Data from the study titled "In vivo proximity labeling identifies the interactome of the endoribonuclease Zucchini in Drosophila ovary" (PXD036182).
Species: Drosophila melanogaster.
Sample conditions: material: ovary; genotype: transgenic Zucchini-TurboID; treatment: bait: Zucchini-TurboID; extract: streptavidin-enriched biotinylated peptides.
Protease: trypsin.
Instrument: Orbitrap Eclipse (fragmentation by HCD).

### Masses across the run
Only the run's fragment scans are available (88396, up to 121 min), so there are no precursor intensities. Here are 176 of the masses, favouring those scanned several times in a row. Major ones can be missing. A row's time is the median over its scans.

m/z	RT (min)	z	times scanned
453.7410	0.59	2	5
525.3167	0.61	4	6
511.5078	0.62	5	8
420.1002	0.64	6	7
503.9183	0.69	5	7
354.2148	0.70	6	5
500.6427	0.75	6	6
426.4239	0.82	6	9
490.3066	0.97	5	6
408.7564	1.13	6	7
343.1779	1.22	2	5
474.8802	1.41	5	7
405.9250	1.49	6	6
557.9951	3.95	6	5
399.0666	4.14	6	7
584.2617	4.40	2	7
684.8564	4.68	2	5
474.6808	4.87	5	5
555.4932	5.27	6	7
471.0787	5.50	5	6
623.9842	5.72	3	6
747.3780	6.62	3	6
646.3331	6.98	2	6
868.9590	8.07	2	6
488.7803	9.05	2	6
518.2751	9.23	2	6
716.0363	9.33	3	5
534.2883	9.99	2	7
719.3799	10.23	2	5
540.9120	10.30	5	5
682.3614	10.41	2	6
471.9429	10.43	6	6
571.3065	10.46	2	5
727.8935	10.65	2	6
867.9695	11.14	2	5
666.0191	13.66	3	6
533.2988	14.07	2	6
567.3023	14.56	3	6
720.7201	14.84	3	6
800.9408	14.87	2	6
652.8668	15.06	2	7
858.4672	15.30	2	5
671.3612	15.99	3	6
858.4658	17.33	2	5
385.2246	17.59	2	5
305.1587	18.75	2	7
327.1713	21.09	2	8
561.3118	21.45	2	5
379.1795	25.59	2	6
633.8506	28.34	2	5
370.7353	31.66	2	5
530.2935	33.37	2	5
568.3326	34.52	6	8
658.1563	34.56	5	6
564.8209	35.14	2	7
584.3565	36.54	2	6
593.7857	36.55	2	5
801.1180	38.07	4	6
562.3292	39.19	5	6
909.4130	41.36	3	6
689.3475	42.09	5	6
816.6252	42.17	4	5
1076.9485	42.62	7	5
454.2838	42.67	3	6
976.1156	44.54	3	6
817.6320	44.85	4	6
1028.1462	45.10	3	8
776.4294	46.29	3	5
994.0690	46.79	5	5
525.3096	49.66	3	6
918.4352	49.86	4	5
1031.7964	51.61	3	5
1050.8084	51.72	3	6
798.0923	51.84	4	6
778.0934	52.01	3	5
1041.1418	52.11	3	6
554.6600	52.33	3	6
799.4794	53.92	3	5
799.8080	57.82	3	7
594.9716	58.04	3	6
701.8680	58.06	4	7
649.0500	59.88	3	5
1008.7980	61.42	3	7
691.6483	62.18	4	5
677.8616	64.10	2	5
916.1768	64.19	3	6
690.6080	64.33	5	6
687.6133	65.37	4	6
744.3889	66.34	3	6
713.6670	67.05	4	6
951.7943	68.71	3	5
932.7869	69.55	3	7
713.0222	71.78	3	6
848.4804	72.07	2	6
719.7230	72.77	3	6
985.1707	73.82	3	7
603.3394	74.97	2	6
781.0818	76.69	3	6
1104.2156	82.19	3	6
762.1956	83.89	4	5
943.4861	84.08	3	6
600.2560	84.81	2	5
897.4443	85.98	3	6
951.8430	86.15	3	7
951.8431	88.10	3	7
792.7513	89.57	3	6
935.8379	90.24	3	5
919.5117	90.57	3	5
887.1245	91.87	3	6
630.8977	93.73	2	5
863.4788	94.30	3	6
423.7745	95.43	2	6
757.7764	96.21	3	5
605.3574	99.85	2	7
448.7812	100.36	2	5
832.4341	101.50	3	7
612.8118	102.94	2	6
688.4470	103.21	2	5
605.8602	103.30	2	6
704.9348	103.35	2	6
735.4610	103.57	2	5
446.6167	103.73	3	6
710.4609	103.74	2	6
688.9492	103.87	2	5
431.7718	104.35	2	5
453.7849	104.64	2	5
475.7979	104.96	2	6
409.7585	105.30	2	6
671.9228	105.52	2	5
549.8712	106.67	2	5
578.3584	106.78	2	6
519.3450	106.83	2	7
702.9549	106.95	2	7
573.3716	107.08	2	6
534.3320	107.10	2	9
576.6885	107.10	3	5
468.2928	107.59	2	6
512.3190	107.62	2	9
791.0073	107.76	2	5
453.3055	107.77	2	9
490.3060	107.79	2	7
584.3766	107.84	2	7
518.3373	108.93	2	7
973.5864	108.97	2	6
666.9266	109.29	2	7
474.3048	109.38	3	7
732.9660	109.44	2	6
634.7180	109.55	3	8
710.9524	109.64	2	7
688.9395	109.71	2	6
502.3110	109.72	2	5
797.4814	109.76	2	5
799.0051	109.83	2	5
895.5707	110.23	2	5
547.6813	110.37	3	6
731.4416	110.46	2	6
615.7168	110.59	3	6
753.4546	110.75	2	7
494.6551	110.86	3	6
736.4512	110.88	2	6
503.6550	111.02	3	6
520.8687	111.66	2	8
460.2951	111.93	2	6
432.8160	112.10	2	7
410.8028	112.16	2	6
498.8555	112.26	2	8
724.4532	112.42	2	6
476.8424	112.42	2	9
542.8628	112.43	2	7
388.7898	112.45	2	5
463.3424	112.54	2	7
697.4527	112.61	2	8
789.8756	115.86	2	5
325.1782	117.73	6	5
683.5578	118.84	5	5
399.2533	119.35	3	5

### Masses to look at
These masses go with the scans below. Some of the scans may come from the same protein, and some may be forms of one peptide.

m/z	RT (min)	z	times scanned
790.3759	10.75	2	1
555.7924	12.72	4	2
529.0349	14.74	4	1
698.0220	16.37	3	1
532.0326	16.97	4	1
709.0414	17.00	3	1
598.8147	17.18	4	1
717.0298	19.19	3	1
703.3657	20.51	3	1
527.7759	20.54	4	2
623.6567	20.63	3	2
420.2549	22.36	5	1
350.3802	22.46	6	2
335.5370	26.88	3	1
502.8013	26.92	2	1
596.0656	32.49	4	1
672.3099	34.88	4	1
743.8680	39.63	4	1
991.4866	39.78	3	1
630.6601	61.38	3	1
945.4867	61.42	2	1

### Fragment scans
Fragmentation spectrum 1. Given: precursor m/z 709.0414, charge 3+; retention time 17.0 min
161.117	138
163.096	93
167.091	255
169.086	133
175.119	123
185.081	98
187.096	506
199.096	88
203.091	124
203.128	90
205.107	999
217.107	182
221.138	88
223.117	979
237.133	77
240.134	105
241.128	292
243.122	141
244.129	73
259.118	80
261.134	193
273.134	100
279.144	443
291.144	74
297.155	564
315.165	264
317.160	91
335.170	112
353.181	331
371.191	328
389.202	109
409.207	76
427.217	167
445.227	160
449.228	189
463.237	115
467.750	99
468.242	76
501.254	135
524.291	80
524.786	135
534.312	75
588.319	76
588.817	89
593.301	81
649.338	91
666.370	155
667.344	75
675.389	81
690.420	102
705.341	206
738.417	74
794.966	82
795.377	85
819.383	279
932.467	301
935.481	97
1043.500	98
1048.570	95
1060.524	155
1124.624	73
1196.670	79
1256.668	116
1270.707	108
Marked peaks:
353.181  internal EIQ-H2O
371.191  internal EIQ
932.467  y9
819.383  y8
315.165  internal GGSI
705.341  y7
1060.524  y10
524.786  b9-NH3^2
240.134  b2-NH3
467.750  b8-H2O^2
1043.500  y10-NH3
935.481  b8-NH3
588.817  b10-NH3^2
675.389  b6-NH3
524.291  b9-H2O^2
588.319  b10-H2O^2
468.242  b8-NH3^2
244.129  y2-H2O
Peptide call: QKKAHVMEIQLNGGSIEDK
Probability correct: 0.60

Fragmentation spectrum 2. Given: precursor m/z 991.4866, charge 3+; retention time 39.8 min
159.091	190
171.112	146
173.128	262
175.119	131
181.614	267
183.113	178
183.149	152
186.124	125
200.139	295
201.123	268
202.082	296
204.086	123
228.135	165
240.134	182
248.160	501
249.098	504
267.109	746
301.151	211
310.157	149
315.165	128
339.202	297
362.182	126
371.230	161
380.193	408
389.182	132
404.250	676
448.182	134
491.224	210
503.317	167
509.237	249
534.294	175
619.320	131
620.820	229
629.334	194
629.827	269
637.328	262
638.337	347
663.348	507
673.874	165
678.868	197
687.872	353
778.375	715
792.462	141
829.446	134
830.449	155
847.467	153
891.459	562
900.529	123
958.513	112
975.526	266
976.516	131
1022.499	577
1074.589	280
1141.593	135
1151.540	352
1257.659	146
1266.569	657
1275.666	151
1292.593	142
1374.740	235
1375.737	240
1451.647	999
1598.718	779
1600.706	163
Marked peaks:
1451.647  y13
1598.718  y14
267.109  b2
778.375  y7
404.250  y4
1266.569  y11
1022.499  y9
891.459  y8
663.348  y6
249.098  b2-H2O
248.160  y2
380.193  b3
687.872  b12^2
1151.540  y10
638.337  b11^2
339.202  internal PIQ
202.082  internal SN
200.139  internal QV-CO
1074.589  b9
629.827  b11-NH3^2
201.123  internal VT
975.526  b8
173.128  internal VT-CO
637.328  b5
509.237  b4
1375.737  b12 13C
1374.740  b12
301.151  internal VSN
491.224  b4-H2O
678.868  b12-H2O^2
629.334  b11-H2O^2
183.113  internal VT-H2O
503.317  y5
228.135  internal QV
371.230  internal LEK
847.467  b7
1275.666  b11
1257.659  b11-H2O
448.182  internal FGQD
619.320  b5-H2O
315.165  internal QVS
362.182  b3-H2O
Peptide call: EHLEKPIQVSNVFGQDEMIDC[Carbamidomethyl]VGVTK
Probability correct: 0.99

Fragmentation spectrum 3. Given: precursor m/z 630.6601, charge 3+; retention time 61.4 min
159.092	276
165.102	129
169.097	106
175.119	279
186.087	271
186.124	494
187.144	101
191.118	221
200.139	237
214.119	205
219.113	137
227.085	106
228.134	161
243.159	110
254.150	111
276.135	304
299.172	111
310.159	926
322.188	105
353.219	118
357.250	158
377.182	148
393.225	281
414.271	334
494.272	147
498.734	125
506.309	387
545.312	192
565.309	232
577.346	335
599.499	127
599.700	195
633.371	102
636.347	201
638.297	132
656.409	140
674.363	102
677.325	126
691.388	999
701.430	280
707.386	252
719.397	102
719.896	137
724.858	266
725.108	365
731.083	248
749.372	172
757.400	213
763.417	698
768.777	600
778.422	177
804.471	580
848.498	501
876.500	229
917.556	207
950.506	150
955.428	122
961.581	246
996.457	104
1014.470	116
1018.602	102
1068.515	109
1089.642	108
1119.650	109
Marked peaks:
763.417  y7
414.271  y4
276.135  b2
876.500  y8
757.400  y12^2
545.312  y5
357.250  y3
377.182  b3
498.734  b7-H2O^2
1014.470  b7
996.457  b7-H2O
Peptide call: FQTPADK[Biotin]LAFMGPLK
Probability correct: 0.90

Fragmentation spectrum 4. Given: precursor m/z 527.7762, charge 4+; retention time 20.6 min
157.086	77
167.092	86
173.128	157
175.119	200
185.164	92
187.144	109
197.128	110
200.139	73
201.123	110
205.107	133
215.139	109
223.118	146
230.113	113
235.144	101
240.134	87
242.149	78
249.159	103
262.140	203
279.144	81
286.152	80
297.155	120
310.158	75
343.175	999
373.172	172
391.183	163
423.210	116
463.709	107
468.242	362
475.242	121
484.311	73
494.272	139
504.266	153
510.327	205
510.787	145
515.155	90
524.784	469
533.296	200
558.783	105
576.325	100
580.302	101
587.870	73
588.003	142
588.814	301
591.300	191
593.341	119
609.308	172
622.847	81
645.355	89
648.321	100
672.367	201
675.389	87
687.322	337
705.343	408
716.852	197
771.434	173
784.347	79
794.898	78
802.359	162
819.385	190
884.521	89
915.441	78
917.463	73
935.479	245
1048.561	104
Marked peaks:
524.784  b9^2
705.343  y7
468.242  b8^2
588.814  b10^2
935.479  b8
262.140  y2
591.300  y5
819.385  y8
373.172  y3-H2O
391.183  y3
802.359  y8-NH3
173.128  internal SI-CO
504.266  y4
201.123  internal SI
1048.561  b9
580.302  b10-NH3^2
648.321  y6
576.325  b5
645.355  b11^2
675.389  b6
240.134  b2
242.149  internal IQ
915.441  y9-NH3
200.139  internal KA
917.463  b8-H2O
Peptide call: [Gln->pyro-Glu]-QKKAHVMEIQLNGGSIEDK
Probability correct: 0.99

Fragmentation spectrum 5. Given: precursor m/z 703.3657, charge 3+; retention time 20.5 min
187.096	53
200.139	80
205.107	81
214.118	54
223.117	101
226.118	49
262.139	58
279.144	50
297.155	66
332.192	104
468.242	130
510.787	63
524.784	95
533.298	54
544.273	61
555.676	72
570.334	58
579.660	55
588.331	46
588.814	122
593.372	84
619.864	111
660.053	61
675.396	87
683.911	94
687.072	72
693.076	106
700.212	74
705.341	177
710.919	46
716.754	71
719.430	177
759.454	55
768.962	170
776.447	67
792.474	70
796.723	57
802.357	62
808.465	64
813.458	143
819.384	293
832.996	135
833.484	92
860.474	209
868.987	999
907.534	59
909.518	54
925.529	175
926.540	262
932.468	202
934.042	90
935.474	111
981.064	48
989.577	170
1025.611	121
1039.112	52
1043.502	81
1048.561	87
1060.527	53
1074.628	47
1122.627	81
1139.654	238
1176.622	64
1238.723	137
Same neutral mass as scan 4, at another charge and at about the same time. Recurring here: scan 4's b8, b8^2, b9, b9^2, b10^2, y2, y7 and y8.
Marked peaks:
819.384  y8
932.468  y9
705.341  y7
468.242  b8^2
588.814  b10^2
935.474  b8
524.784  b9^2
675.396  b6
1048.561  b9
1043.502  y10-NH3
1176.622  b10
802.357  y8-NH3
262.139  y2
1060.527  y10
Peptide call: [Gln->pyro-Glu]-QKKAHVMEIQLNGGSIEDK
Probability correct: 0.90

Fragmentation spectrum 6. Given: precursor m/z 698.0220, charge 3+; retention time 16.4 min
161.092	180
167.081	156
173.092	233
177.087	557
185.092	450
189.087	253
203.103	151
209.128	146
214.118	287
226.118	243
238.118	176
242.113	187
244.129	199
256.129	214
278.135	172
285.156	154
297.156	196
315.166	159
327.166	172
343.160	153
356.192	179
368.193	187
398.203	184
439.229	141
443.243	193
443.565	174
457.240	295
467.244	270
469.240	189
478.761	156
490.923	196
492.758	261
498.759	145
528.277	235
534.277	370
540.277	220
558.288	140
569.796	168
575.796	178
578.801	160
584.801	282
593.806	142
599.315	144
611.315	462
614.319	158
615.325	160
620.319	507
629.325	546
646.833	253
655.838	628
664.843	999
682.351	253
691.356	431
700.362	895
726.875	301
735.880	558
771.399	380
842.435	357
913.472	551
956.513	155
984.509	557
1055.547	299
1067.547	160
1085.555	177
Marked peaks:
664.843  b13^2
700.362  b14^2
655.838  b13-H2O^2
735.880  b15^2
177.087  y2
984.509  b9
913.472  b8
629.325  b12^2
620.319  b12-H2O^2
185.092  internal TT-H2O
691.356  b14-H2O^2
771.399  b6
534.277  b10-H2O^2
842.435  b7
726.875  b15-H2O^2
457.240  b8^2
214.118  internal AAA
584.801  b11-H2O^2
492.758  b9^2
189.087  internal TS
226.118  internal AAT-H2O
173.092  internal AT
244.129  internal AAT
368.193  b3-NH3
161.092  internal TS-CO
1085.555  b10
278.135  y3
1067.547  b10-H2O
315.166  internal AAAT
956.513  a9
285.156  internal AAAA
343.160  internal EAAA
203.103  internal TT
593.806  b11^2
Peptide call: DRLKEEAAATTAAAAAATTTSA
Probability correct: 0.99

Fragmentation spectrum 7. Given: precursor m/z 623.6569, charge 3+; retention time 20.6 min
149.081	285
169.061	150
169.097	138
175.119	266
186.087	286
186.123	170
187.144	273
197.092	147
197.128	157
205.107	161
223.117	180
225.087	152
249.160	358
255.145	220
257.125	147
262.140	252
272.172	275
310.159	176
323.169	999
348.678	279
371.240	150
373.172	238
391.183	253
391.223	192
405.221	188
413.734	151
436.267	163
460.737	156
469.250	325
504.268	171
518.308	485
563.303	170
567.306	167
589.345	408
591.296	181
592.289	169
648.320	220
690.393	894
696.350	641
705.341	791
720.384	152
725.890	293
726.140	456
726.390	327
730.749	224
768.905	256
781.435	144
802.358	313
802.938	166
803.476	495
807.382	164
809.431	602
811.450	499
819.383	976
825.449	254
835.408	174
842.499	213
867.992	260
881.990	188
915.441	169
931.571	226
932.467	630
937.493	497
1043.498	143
Against scan 5, this peptide measures about 239.13 Da lighter. The peaks in common include that scan's y2, y7, y8 and y9. Shifted by that mass, divided by the ion's charge: scan 5's b6 to 436.267 (b4 here), b8 to 696.350 (b6 here), b8^2 to 348.678 (b6^2 here), b9 to 809.431 (b7 here), b9^2 to 405.221 (b7^2 here).
Marked peaks:
819.383  y8
705.341  y7
696.350  b6
932.467  y9
809.431  b7
937.493  b8
469.250  b8^2
802.358  y8-NH3
348.678  b6^2
391.183  y3
262.140  y2
373.172  y3-H2O
648.320  y6
405.221  b7^2
591.296  y5
835.408  y15^2
504.268  y4
915.441  y9-NH3
567.306  b5
436.267  b4
460.737  b8-NH3^2
781.435  a7
1043.498  y10-NH3
Peptide call: KAHVMEIQLNGGSIEDK
Probability correct: 0.99

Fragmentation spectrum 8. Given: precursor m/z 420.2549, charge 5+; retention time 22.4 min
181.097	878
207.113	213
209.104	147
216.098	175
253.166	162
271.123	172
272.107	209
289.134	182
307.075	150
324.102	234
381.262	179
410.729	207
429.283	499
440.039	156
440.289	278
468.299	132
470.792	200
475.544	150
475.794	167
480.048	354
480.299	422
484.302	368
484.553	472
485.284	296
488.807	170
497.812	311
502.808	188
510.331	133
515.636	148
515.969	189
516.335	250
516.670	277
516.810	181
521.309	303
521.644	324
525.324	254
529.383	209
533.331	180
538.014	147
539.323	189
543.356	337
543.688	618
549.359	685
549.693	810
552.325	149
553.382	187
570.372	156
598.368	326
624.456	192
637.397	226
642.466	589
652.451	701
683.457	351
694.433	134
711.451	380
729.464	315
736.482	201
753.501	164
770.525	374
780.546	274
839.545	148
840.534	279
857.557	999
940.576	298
Marked peaks:
857.557  y7
549.693  y14^3 13C
549.359  y14^3
642.466  y5
429.283  y7^2
770.525  y6
497.812  y8^2
485.284  internal SQIR
840.534  y7-NH3
516.670  y13^3 13C
516.335  y13^3
324.102  b2
529.383  y4
410.729  b6^2
516.810  b8^2
533.331  y9^2
488.807  y8-H2O^2
753.501  y6-NH3
552.325  b9^2
839.545  y7-H2O
Peptide call: YC[Carbamidomethyl]KVIRVIAHSQIRLIK
Probability correct: 0.99

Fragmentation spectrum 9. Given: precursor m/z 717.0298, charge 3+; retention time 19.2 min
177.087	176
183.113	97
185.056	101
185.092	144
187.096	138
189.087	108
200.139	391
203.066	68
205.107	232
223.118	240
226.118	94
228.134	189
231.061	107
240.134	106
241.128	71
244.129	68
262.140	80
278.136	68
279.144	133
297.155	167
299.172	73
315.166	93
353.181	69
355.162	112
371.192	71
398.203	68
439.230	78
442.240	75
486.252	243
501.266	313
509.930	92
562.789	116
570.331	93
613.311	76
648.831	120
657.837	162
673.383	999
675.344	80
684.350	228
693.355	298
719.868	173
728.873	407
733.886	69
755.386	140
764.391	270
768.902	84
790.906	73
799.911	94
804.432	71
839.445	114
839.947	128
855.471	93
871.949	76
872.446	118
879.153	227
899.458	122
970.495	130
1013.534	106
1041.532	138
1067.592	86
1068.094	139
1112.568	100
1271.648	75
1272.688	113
Compared with scan 6, this peptide measures about 57.02 Da heavier. Recurring here: that scan's y2 and y3. Shifted by that mass, divided by the ion's charge: scan 6's b7 to 899.458, b8 to 970.495, b9 to 1041.532, b12^2 to 657.837, b14^2 to 728.873.
Marked peaks:
728.873  b14^2
684.350  b13-H2O^2
177.087  y2
719.868  b14-H2O^2
657.837  b12^2
755.386  b15-H2O^2
1041.532  b9
970.495  b8
899.458  b7
648.831  b12-H2O^2
562.789  b10-H2O^2
1013.534  a9
226.118  internal AAT-H2O
799.911  b16^2
570.331  b4
315.166  internal AAAT
613.311  b11-H2O^2
442.240  b3
790.906  b16-H2O^2
244.129  internal AAT
278.136  y3
Peptide call: [Carbamidomethyl]-DRLKEEAAATTAAAAAATTTSA
Probability correct: 0.65

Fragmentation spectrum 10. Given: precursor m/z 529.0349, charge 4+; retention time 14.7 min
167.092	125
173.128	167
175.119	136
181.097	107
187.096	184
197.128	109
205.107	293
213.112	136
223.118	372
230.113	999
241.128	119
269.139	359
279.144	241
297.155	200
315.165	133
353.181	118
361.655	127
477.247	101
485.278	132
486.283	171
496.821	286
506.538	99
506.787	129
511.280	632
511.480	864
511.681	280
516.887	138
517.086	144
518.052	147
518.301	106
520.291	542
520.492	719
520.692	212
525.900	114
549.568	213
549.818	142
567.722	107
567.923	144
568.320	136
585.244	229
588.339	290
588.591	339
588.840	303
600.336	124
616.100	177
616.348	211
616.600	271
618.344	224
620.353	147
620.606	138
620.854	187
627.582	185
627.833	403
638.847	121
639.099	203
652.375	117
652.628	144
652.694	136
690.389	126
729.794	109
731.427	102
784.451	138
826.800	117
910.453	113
Marked peaks:
618.344  y5
600.336  y5-H2O
731.427  y6
477.247  b8^2
Peptide call: KAHVM[Oxidation]EIQLNGGSIEDKVK as its M+1 isotope
Probability correct: 0.45

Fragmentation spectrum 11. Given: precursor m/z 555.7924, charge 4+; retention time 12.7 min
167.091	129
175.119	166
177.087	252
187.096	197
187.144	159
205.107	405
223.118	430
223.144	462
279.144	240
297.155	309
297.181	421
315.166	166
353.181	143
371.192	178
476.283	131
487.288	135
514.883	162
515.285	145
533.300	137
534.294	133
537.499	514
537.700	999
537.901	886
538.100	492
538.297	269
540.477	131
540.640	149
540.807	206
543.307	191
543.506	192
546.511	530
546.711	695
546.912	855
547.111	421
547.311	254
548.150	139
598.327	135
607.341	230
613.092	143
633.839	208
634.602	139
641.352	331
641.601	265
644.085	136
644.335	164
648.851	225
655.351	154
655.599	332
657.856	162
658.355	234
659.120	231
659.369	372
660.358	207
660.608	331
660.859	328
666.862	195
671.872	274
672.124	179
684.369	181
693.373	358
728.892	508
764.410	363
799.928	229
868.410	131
Relative to scan 6, this peptide measures about 128.10 Da heavier. Recurring here: that scan's y2. Moved by the same mass, divided by the ion's charge: that scan's b11^2 to 657.856 (b12^2 here), b12^2 to 693.373 (b13^2 here), b13^2 to 728.892 (b14^2 here), b14^2 to 764.410 (b15^2 here), b15^2 to 799.928 (b16^2 here).
Marked peaks:
728.892  b14^2
764.410  b15^2
693.373  b13^2
177.087  y2
658.355  b12^2 13C
799.928  b16^2
648.851  b12-H2O^2
684.369  b13-H2O^2
657.856  b12^2
598.327  b11-H2O^2
Peptide call: KDRLKEEAAATTAAAAAATTTSA
Probability correct: 0.90

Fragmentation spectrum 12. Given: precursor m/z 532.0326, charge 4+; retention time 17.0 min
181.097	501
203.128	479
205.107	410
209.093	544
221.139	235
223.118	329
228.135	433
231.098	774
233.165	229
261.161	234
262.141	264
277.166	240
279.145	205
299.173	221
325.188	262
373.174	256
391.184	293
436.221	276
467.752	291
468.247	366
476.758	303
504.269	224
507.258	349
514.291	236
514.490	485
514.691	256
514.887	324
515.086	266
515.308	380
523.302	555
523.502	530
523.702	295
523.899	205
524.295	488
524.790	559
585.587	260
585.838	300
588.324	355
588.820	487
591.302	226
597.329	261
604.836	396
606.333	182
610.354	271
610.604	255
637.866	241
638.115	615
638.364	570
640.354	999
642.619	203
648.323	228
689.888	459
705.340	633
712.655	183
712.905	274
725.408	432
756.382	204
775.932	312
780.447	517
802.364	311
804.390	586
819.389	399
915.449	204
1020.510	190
Against scan 4, the neutral mass is about 17.03 Da heavier. Recurring here: scan 4's y2, y3, y4, y5, y6, y7 and y8. Shifted by that mass, divided by the ion's charge: that scan's b8^2 to 476.758, b10^2 to 597.329.
Marked peaks:
705.340  y7
524.790  b9-NH3^2
524.295  b9-H2O^2
588.820  b10-NH3^2
819.389  y8
468.247  b8-NH3^2
588.324  b10-H2O^2
802.364  y8-NH3
476.758  b8^2
391.184  y3
467.752  b8-H2O^2
262.141  y2
597.329  b10^2
373.174  y3-H2O
648.323  y6
591.302  y5
504.269  y4
915.449  y9-NH3
Peptide call: QKKAHVMEIQLNGGSIEDK
Probability correct: 0.99

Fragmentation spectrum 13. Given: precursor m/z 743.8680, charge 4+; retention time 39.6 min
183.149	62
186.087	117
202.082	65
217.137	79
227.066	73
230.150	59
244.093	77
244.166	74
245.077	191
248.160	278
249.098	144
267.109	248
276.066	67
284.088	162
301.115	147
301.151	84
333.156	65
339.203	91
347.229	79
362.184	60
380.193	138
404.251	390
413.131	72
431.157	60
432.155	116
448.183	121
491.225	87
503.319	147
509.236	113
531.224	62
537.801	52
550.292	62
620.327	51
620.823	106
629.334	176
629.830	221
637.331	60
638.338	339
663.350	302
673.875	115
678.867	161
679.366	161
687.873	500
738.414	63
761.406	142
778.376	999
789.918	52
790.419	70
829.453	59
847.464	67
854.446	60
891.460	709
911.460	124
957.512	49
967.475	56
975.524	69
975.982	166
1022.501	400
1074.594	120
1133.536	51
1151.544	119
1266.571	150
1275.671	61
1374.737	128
Same neutral mass as scan 2, at another charge and at about the same time. Shared peaks include that scan's y4, y5, y6, y7, y8, y9, y10 and y11.
Marked peaks:
778.376  y7
891.460  y8
687.873  b12^2
1022.501  y9
404.251  y4
638.338  b11^2
663.350  y6
248.160  y2
267.109  b2
629.830  b11-NH3^2
245.077  internal DE
629.334  b11-H2O^2
975.982  b17^2
679.366  b12-NH3^2
678.867  b12-H2O^2
1266.571  y11
503.319  y5
301.115  internal GQD
249.098  b2-H2O
761.406  b13^2
380.193  b3
1374.737  b12
911.460  b16^2
448.183  internal FGQD
1074.594  b9
1151.544  y10
186.087  internal GQ
432.155  internal DC[Carbamidomethyl]VG
509.236  b4
339.203  internal PIQ
491.225  b4-H2O
301.151  internal VSN
347.229  y3
244.093  internal QD
227.066  internal DE-H2O
790.419  b14^2 13C
975.524  b8
276.066  internal DC[Carbamidomethyl]
847.464  b7
202.082  internal SN
333.156  internal FGQ
1275.671  b11
637.331  b5
362.184  b3-H2O
230.150  y2-H2O
829.453  b7-H2O
967.475  b17-NH3^2
789.918  b14^2
537.801  b9^2
1133.536  y10-H2O
957.512  b8-H2O
Peptide call: EHLEKPIQVSNVFGQDEMIDC[Carbamidomethyl]VGVTK
Probability correct: 0.99

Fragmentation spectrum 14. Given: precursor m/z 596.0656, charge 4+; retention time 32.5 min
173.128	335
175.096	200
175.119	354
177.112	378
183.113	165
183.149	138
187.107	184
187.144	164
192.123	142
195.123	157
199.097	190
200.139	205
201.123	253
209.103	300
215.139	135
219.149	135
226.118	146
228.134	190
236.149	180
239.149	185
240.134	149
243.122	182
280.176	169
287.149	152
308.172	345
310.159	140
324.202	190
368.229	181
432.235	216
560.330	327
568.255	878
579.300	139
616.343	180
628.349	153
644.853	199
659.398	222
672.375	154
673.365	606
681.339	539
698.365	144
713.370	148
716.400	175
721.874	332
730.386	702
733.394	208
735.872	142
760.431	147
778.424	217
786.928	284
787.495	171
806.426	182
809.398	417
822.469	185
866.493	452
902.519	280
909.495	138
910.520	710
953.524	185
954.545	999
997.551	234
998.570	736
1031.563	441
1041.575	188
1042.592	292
Marked peaks:
568.255  b5
730.386  y13^2
673.365  y12^2
681.339  b6
1031.563  y8
809.398  b7
175.119  y1
308.172  b3
173.128  internal SI-CO
721.874  y13-NH3^2
560.330  y4
209.103  b2
786.928  y14^2
902.519  y7
201.123  internal SI
659.398  y5
432.235  y3
200.139  internal LN-CO
644.853  y11^2
228.134  internal LN
616.343  y10^2
787.495  y6
280.176  a3
183.113  internal SI-H2O
Peptide call: AHVMEIQLNGGSIEDKVKWAR
Probability correct: 0.99

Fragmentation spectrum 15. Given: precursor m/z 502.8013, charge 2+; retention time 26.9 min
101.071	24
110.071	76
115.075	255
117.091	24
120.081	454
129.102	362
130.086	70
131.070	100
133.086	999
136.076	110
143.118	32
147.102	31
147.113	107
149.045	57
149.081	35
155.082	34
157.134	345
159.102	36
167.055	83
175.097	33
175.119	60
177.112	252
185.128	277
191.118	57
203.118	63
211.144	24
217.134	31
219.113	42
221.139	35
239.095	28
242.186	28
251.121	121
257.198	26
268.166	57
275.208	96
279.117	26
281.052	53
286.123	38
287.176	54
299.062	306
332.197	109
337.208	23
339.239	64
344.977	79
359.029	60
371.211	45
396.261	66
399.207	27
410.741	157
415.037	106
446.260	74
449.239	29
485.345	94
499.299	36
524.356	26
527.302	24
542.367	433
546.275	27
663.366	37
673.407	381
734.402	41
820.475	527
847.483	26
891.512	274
Marked peaks:
820.475  y7
120.081  imm(F)
542.367  y5
673.407  y6
129.102  y1-H2O
157.134  a2
185.128  b2
891.512  y8
410.741  y7^2
251.121  internal FM-CO
332.197  b3
147.113  y1
275.208  y2
485.345  y4
446.260  y8^2
130.086  y1-NH3
396.261  internal GPLK
339.239  internal PLK
268.166  internal GPL
191.118  internal AF-CO
219.113  internal AF
286.123  internal MGP
155.082  internal GP
242.186  internal LK
399.207  internal MGPL
257.198  y2-H2O
279.117  internal FM
211.144  internal PL
337.208  y6^2
Peptide call: LAFMGPLKK
Probability correct: 0.99

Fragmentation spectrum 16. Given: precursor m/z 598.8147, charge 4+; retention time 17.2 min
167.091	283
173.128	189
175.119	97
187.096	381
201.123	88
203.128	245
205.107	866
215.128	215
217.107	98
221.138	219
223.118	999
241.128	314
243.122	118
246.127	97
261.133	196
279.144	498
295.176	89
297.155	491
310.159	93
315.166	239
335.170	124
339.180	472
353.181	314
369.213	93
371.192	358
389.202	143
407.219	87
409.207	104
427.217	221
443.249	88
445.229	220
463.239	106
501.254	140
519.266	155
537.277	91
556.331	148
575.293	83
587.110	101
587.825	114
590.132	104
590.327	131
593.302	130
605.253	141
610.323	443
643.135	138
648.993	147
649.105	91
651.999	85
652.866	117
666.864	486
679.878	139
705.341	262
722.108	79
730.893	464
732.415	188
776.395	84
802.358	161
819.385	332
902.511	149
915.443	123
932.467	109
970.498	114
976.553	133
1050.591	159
Relative to scan 4, the neutral mass is about 284.15 Da heavier. The peaks in common include scan 4's y7 and y8. Moved by the same mass, divided by the ion's charge: scan 4's b8^2 to 610.323 (b10^2 here), b9^2 to 666.864 (b11^2 here), b10^2 to 730.893 (b12^2 here), y6 to 932.467 (y9 here).
Marked peaks:
666.864  b11^2
730.893  b12^2
610.323  b10^2
371.192  internal EIQ
819.385  y8
353.181  internal EIQ-H2O
705.341  y7
315.166  internal GGSI
802.358  y8-NH3
915.443  y9-NH3
932.467  y9
407.219  b10^3
Peptide call: [Gln->pyro-Glu]-QRQKKAHVMEIQLNGGSIEDK
Probability correct: 0.90

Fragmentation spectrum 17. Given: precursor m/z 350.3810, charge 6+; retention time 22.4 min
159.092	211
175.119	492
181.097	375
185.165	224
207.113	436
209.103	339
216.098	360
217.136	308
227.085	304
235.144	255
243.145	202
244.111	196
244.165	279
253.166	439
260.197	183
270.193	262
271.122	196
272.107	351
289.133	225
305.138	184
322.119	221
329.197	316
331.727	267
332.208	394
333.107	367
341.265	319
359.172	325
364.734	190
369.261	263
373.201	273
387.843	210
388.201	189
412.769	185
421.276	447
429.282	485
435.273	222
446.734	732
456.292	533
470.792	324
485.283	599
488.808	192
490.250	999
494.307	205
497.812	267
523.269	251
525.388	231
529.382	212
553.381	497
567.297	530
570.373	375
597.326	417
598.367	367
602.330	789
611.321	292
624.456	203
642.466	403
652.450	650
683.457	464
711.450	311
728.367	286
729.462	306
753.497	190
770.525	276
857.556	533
Same neutral mass as scan 8, at another charge and at about the same time. Recurring here: that scan's y4, y5, y6, y7, y7^2 and y8^2.
Marked peaks:
857.556  y7
429.282  y7^2
642.466  y5
332.208  y8^3
770.525  y6
497.812  y8^2
529.382  y4
488.808  y8-H2O^2
753.497  y6-NH3
260.197  y2
Peptide call: YC[Carbamidomethyl]KVIRVIAHSQIRLIK
Probability correct: 0.90

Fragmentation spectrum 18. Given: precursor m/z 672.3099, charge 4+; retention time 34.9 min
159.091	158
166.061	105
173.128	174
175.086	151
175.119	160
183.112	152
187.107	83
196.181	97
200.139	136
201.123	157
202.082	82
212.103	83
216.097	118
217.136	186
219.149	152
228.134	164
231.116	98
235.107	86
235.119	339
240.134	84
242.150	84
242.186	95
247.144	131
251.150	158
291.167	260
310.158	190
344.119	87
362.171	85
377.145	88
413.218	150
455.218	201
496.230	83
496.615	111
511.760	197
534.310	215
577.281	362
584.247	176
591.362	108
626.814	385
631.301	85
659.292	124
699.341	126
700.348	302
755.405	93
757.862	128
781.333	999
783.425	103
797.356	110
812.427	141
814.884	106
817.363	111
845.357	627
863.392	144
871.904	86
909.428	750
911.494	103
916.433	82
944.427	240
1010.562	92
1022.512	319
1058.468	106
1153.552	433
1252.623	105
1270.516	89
Marked peaks:
781.333  y7
909.428  y8
845.357  b8
1153.552  y10
626.814  y11^2
577.281  y10^2
235.119  internal PH
1022.512  y9
700.348  y12^2
291.167  y3
944.427  b9
455.218  y8^2
511.760  y9^2
584.247  internal PHYGE
219.149  internal FV-CO
863.392  y15-NH3^2
247.144  internal FV
757.862  y13^2
659.292  b6
817.363  a8
1058.468  b10
814.884  y14^2
1252.623  y11
231.116  internal VM
242.186  internal IK
1270.516  b12-NH3
377.145  internal NDF
344.119  internal NND
871.904  y15^2
631.301  a6
362.171  internal DFV
496.230  b5
916.433  a9
Peptide call: GGFPHYGEVNNDFVMIKGC[Carbamidomethyl]C[Carbamidomethyl]IGSK
Probability correct: 0.99

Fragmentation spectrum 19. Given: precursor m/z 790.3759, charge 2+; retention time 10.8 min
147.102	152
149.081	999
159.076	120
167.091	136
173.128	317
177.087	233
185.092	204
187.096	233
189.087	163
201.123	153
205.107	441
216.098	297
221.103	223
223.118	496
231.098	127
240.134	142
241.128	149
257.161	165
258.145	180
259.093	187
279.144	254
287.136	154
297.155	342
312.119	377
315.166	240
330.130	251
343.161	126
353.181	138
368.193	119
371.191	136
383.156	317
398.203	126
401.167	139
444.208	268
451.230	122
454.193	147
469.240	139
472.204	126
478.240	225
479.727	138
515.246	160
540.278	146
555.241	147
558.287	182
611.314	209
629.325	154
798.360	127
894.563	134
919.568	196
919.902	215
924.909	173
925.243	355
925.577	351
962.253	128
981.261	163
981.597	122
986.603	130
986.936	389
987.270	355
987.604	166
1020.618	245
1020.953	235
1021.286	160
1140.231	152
Relative to scan 6, the neutral mass is about 512.31 Da lighter. Recurring here: scan 6's y2. Shifted by that mass: that scan's b6 to 259.093 (b2 here), b7 to 330.130 (b3 here), b8 to 401.167 (b4 here), b9 to 472.204 (b5 here).
Marked peaks:
312.119  b3-H2O
383.156  b4-H2O
444.208  a5
330.130  b3
177.087  y2
259.093  b2
454.193  b5-H2O
555.241  b6-H2O
401.167  b4
231.098  a2
798.360  b9-H2O
472.204  b5
159.076  y2-H2O
Peptide call: EEAAATTAAAAAATTTSA
Probability correct: 0.90

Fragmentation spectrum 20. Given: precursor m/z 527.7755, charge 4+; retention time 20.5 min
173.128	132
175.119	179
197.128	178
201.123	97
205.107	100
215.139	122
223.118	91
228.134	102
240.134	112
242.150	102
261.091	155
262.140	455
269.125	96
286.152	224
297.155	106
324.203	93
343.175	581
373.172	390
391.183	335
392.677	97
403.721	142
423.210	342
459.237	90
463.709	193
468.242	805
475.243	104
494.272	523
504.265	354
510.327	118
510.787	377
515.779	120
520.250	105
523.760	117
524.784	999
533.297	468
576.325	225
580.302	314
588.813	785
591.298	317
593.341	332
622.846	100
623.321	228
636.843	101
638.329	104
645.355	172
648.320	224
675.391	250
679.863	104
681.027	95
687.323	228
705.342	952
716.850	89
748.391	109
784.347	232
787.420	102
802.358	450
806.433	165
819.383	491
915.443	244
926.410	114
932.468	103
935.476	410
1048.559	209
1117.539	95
The same neutral mass as scan 5, at another charge and at about the same time. Recurring here: scan 5's b8^2, b9, b9^2, b10^2, y2, y7, y8 and y9.
Marked peaks:
524.784  b9^2
705.342  y7
468.242  b8^2
588.813  b10^2
819.383  y8
262.140  y2
802.358  y8-NH3
935.476  b8
373.172  y3-H2O
504.265  y4
391.183  y3
591.298  y5
580.302  b10-NH3^2
675.391  b6
915.443  y9-NH3
576.325  b5
648.320  y6
1048.559  b9
645.355  b11^2
806.433  b7
261.091  internal ME
403.721  b7^2
173.128  internal SI-CO
515.779  b9-H2O^2
240.134  b2
932.468  y9
228.134  internal LN
242.150  internal IQ
636.843  b11-NH3^2
201.123  internal SI
459.237  b8-H2O^2
Peptide call: [Gln->pyro-Glu]-QKKAHVMEIQLNGGSIEDK
Probability correct: 0.99
Further peaks fit a co-eluting peptide: ERHPGSFDIVHIKDSQGHVFATR (5+, m/z 527.47): y1 175.119, b2 286.152, b3 423.210, y4 494.272, y5 593.341, y7 787.420, b8 926.410, y10 1117.539

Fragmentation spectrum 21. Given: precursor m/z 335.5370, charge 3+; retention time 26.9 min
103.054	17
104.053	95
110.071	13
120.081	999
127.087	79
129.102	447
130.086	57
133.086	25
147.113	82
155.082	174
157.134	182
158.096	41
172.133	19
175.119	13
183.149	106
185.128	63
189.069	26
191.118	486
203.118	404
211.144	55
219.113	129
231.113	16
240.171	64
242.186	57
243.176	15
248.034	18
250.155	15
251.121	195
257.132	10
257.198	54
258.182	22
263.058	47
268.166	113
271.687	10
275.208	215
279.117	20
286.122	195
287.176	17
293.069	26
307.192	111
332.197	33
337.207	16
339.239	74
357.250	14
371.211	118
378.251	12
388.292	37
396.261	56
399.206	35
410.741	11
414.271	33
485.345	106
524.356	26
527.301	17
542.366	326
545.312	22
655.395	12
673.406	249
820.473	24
Same neutral mass as scan 15, at another charge and at about the same time. The peaks in common include that scan's y1, y2, y4, y5, y6, y6^2, y7 and y7^2.
Marked peaks:
120.081  imm(F)
191.118  internal AF-CO
129.102  y1-H2O
542.366  y5
673.406  y6
275.208  y2
286.122  internal MGP
251.121  internal FM-CO
157.134  a2
155.082  internal GP
219.113  internal AF
268.166  internal GPL
485.345  y4
183.149  internal PL-CO
104.053  imm(M)
147.113  y1
127.087  internal GP-CO
339.239  internal PLK
185.128  b2
130.086  y1-NH3
242.186  internal LK
396.261  internal GPLK
211.144  internal PL
257.198  y2-H2O
388.292  y3
399.206  internal MGPL
332.197  b3
189.069  internal MG
820.473  y7
258.182  y2-NH3
279.117  internal FM
337.207  y6^2
243.176  y4^2
410.741  y7^2
271.687  y5^2
Peptide call: LAFMGPLKK
Probability correct: 0.99

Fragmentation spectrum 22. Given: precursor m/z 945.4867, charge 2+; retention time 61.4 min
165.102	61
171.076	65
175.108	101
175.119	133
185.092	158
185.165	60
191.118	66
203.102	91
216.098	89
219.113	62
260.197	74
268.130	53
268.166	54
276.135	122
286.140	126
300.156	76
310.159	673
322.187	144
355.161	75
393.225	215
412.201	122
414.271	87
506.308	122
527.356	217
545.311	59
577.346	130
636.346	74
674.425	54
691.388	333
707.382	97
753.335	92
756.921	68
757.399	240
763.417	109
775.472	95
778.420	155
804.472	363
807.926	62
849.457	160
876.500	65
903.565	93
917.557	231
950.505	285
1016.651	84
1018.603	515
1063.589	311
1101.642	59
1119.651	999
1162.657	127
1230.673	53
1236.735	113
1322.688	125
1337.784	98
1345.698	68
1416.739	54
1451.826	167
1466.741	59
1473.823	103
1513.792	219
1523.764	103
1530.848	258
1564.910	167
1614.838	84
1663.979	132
Marked peaks:
757.399  y12^2
1513.792  y12
276.135  b2
763.417  y7
414.271  y4
1614.838  y13
260.197  y2
1345.698  y10
876.500  y8
807.926  y13^2
545.311  y5
1416.739  y11
1230.673  y9
Peptide call: FQTPADK[Biotin]LAFMGPLK
Probability correct: 0.40

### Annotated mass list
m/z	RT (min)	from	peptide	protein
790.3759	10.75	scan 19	EEAAATTAAAAAATTTSA	RpL3
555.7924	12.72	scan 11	KDRLKEEAAATTAAAAAATTTSA	RpL3
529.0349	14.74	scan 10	KAHVM[Oxidation]EIQLNGGSIEDKVK as its M+1 isotope (only a guess)	RpL3, if the peptide is right
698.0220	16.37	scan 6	DRLKEEAAATTAAAAAATTTSA	RpL3
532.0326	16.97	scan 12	QKKAHVMEIQLNGGSIEDK	RpL3
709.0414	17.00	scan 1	QKKAHVMEIQLNGGSIEDK (uncertain)	RpL3, if the peptide is right
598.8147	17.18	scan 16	[Gln->pyro-Glu]-QRQKKAHVMEIQLNGGSIEDK	RpL3
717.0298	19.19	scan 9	[Carbamidomethyl]-DRLKEEAAATTAAAAAATTTSA (uncertain)	RpL3, if the peptide is right
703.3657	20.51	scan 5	[Gln->pyro-Glu]-QKKAHVMEIQLNGGSIEDK	RpL3
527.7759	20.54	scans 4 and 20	[Gln->pyro-Glu]-QKKAHVMEIQLNGGSIEDK	RpL3
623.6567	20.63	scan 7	KAHVMEIQLNGGSIEDK	RpL3
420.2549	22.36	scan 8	YC[Carbamidomethyl]KVIRVIAHSQIRLIK	RpL3
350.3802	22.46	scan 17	YC[Carbamidomethyl]KVIRVIAHSQIRLIK	RpL3
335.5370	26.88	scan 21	LAFMGPLKK	RpL3
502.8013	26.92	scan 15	LAFMGPLKK	RpL3
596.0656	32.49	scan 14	AHVMEIQLNGGSIEDKVKWAR	RpL3
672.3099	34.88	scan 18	GGFPHYGEVNNDFVMIKGC[Carbamidomethyl]C[Carbamidomethyl]IGSK	RpL3
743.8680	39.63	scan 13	EHLEKPIQVSNVFGQDEMIDC[Carbamidomethyl]VGVTK	RpL3
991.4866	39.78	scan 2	EHLEKPIQVSNVFGQDEMIDC[Carbamidomethyl]VGVTK	RpL3
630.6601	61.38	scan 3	FQTPADK[Biotin]LAFMGPLK	RpL3
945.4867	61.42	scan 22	FQTPADK[Biotin]LAFMGPLK (only a guess)	RpL3, if the peptide is right

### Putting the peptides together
- Scans 2, 3, 4, 5, 6, 7, 8, 11, 12, 13, 14, 15, 16, 17, 18, 19, 20 and 21: 12 peptides of Large ribosomal subunit protein uL3 (RpL3, O16797). These scans cover residues 156-224, 318-341 and 379-416 of its 416 residues. Scans 1, 9, 10 and 22 may belong here too.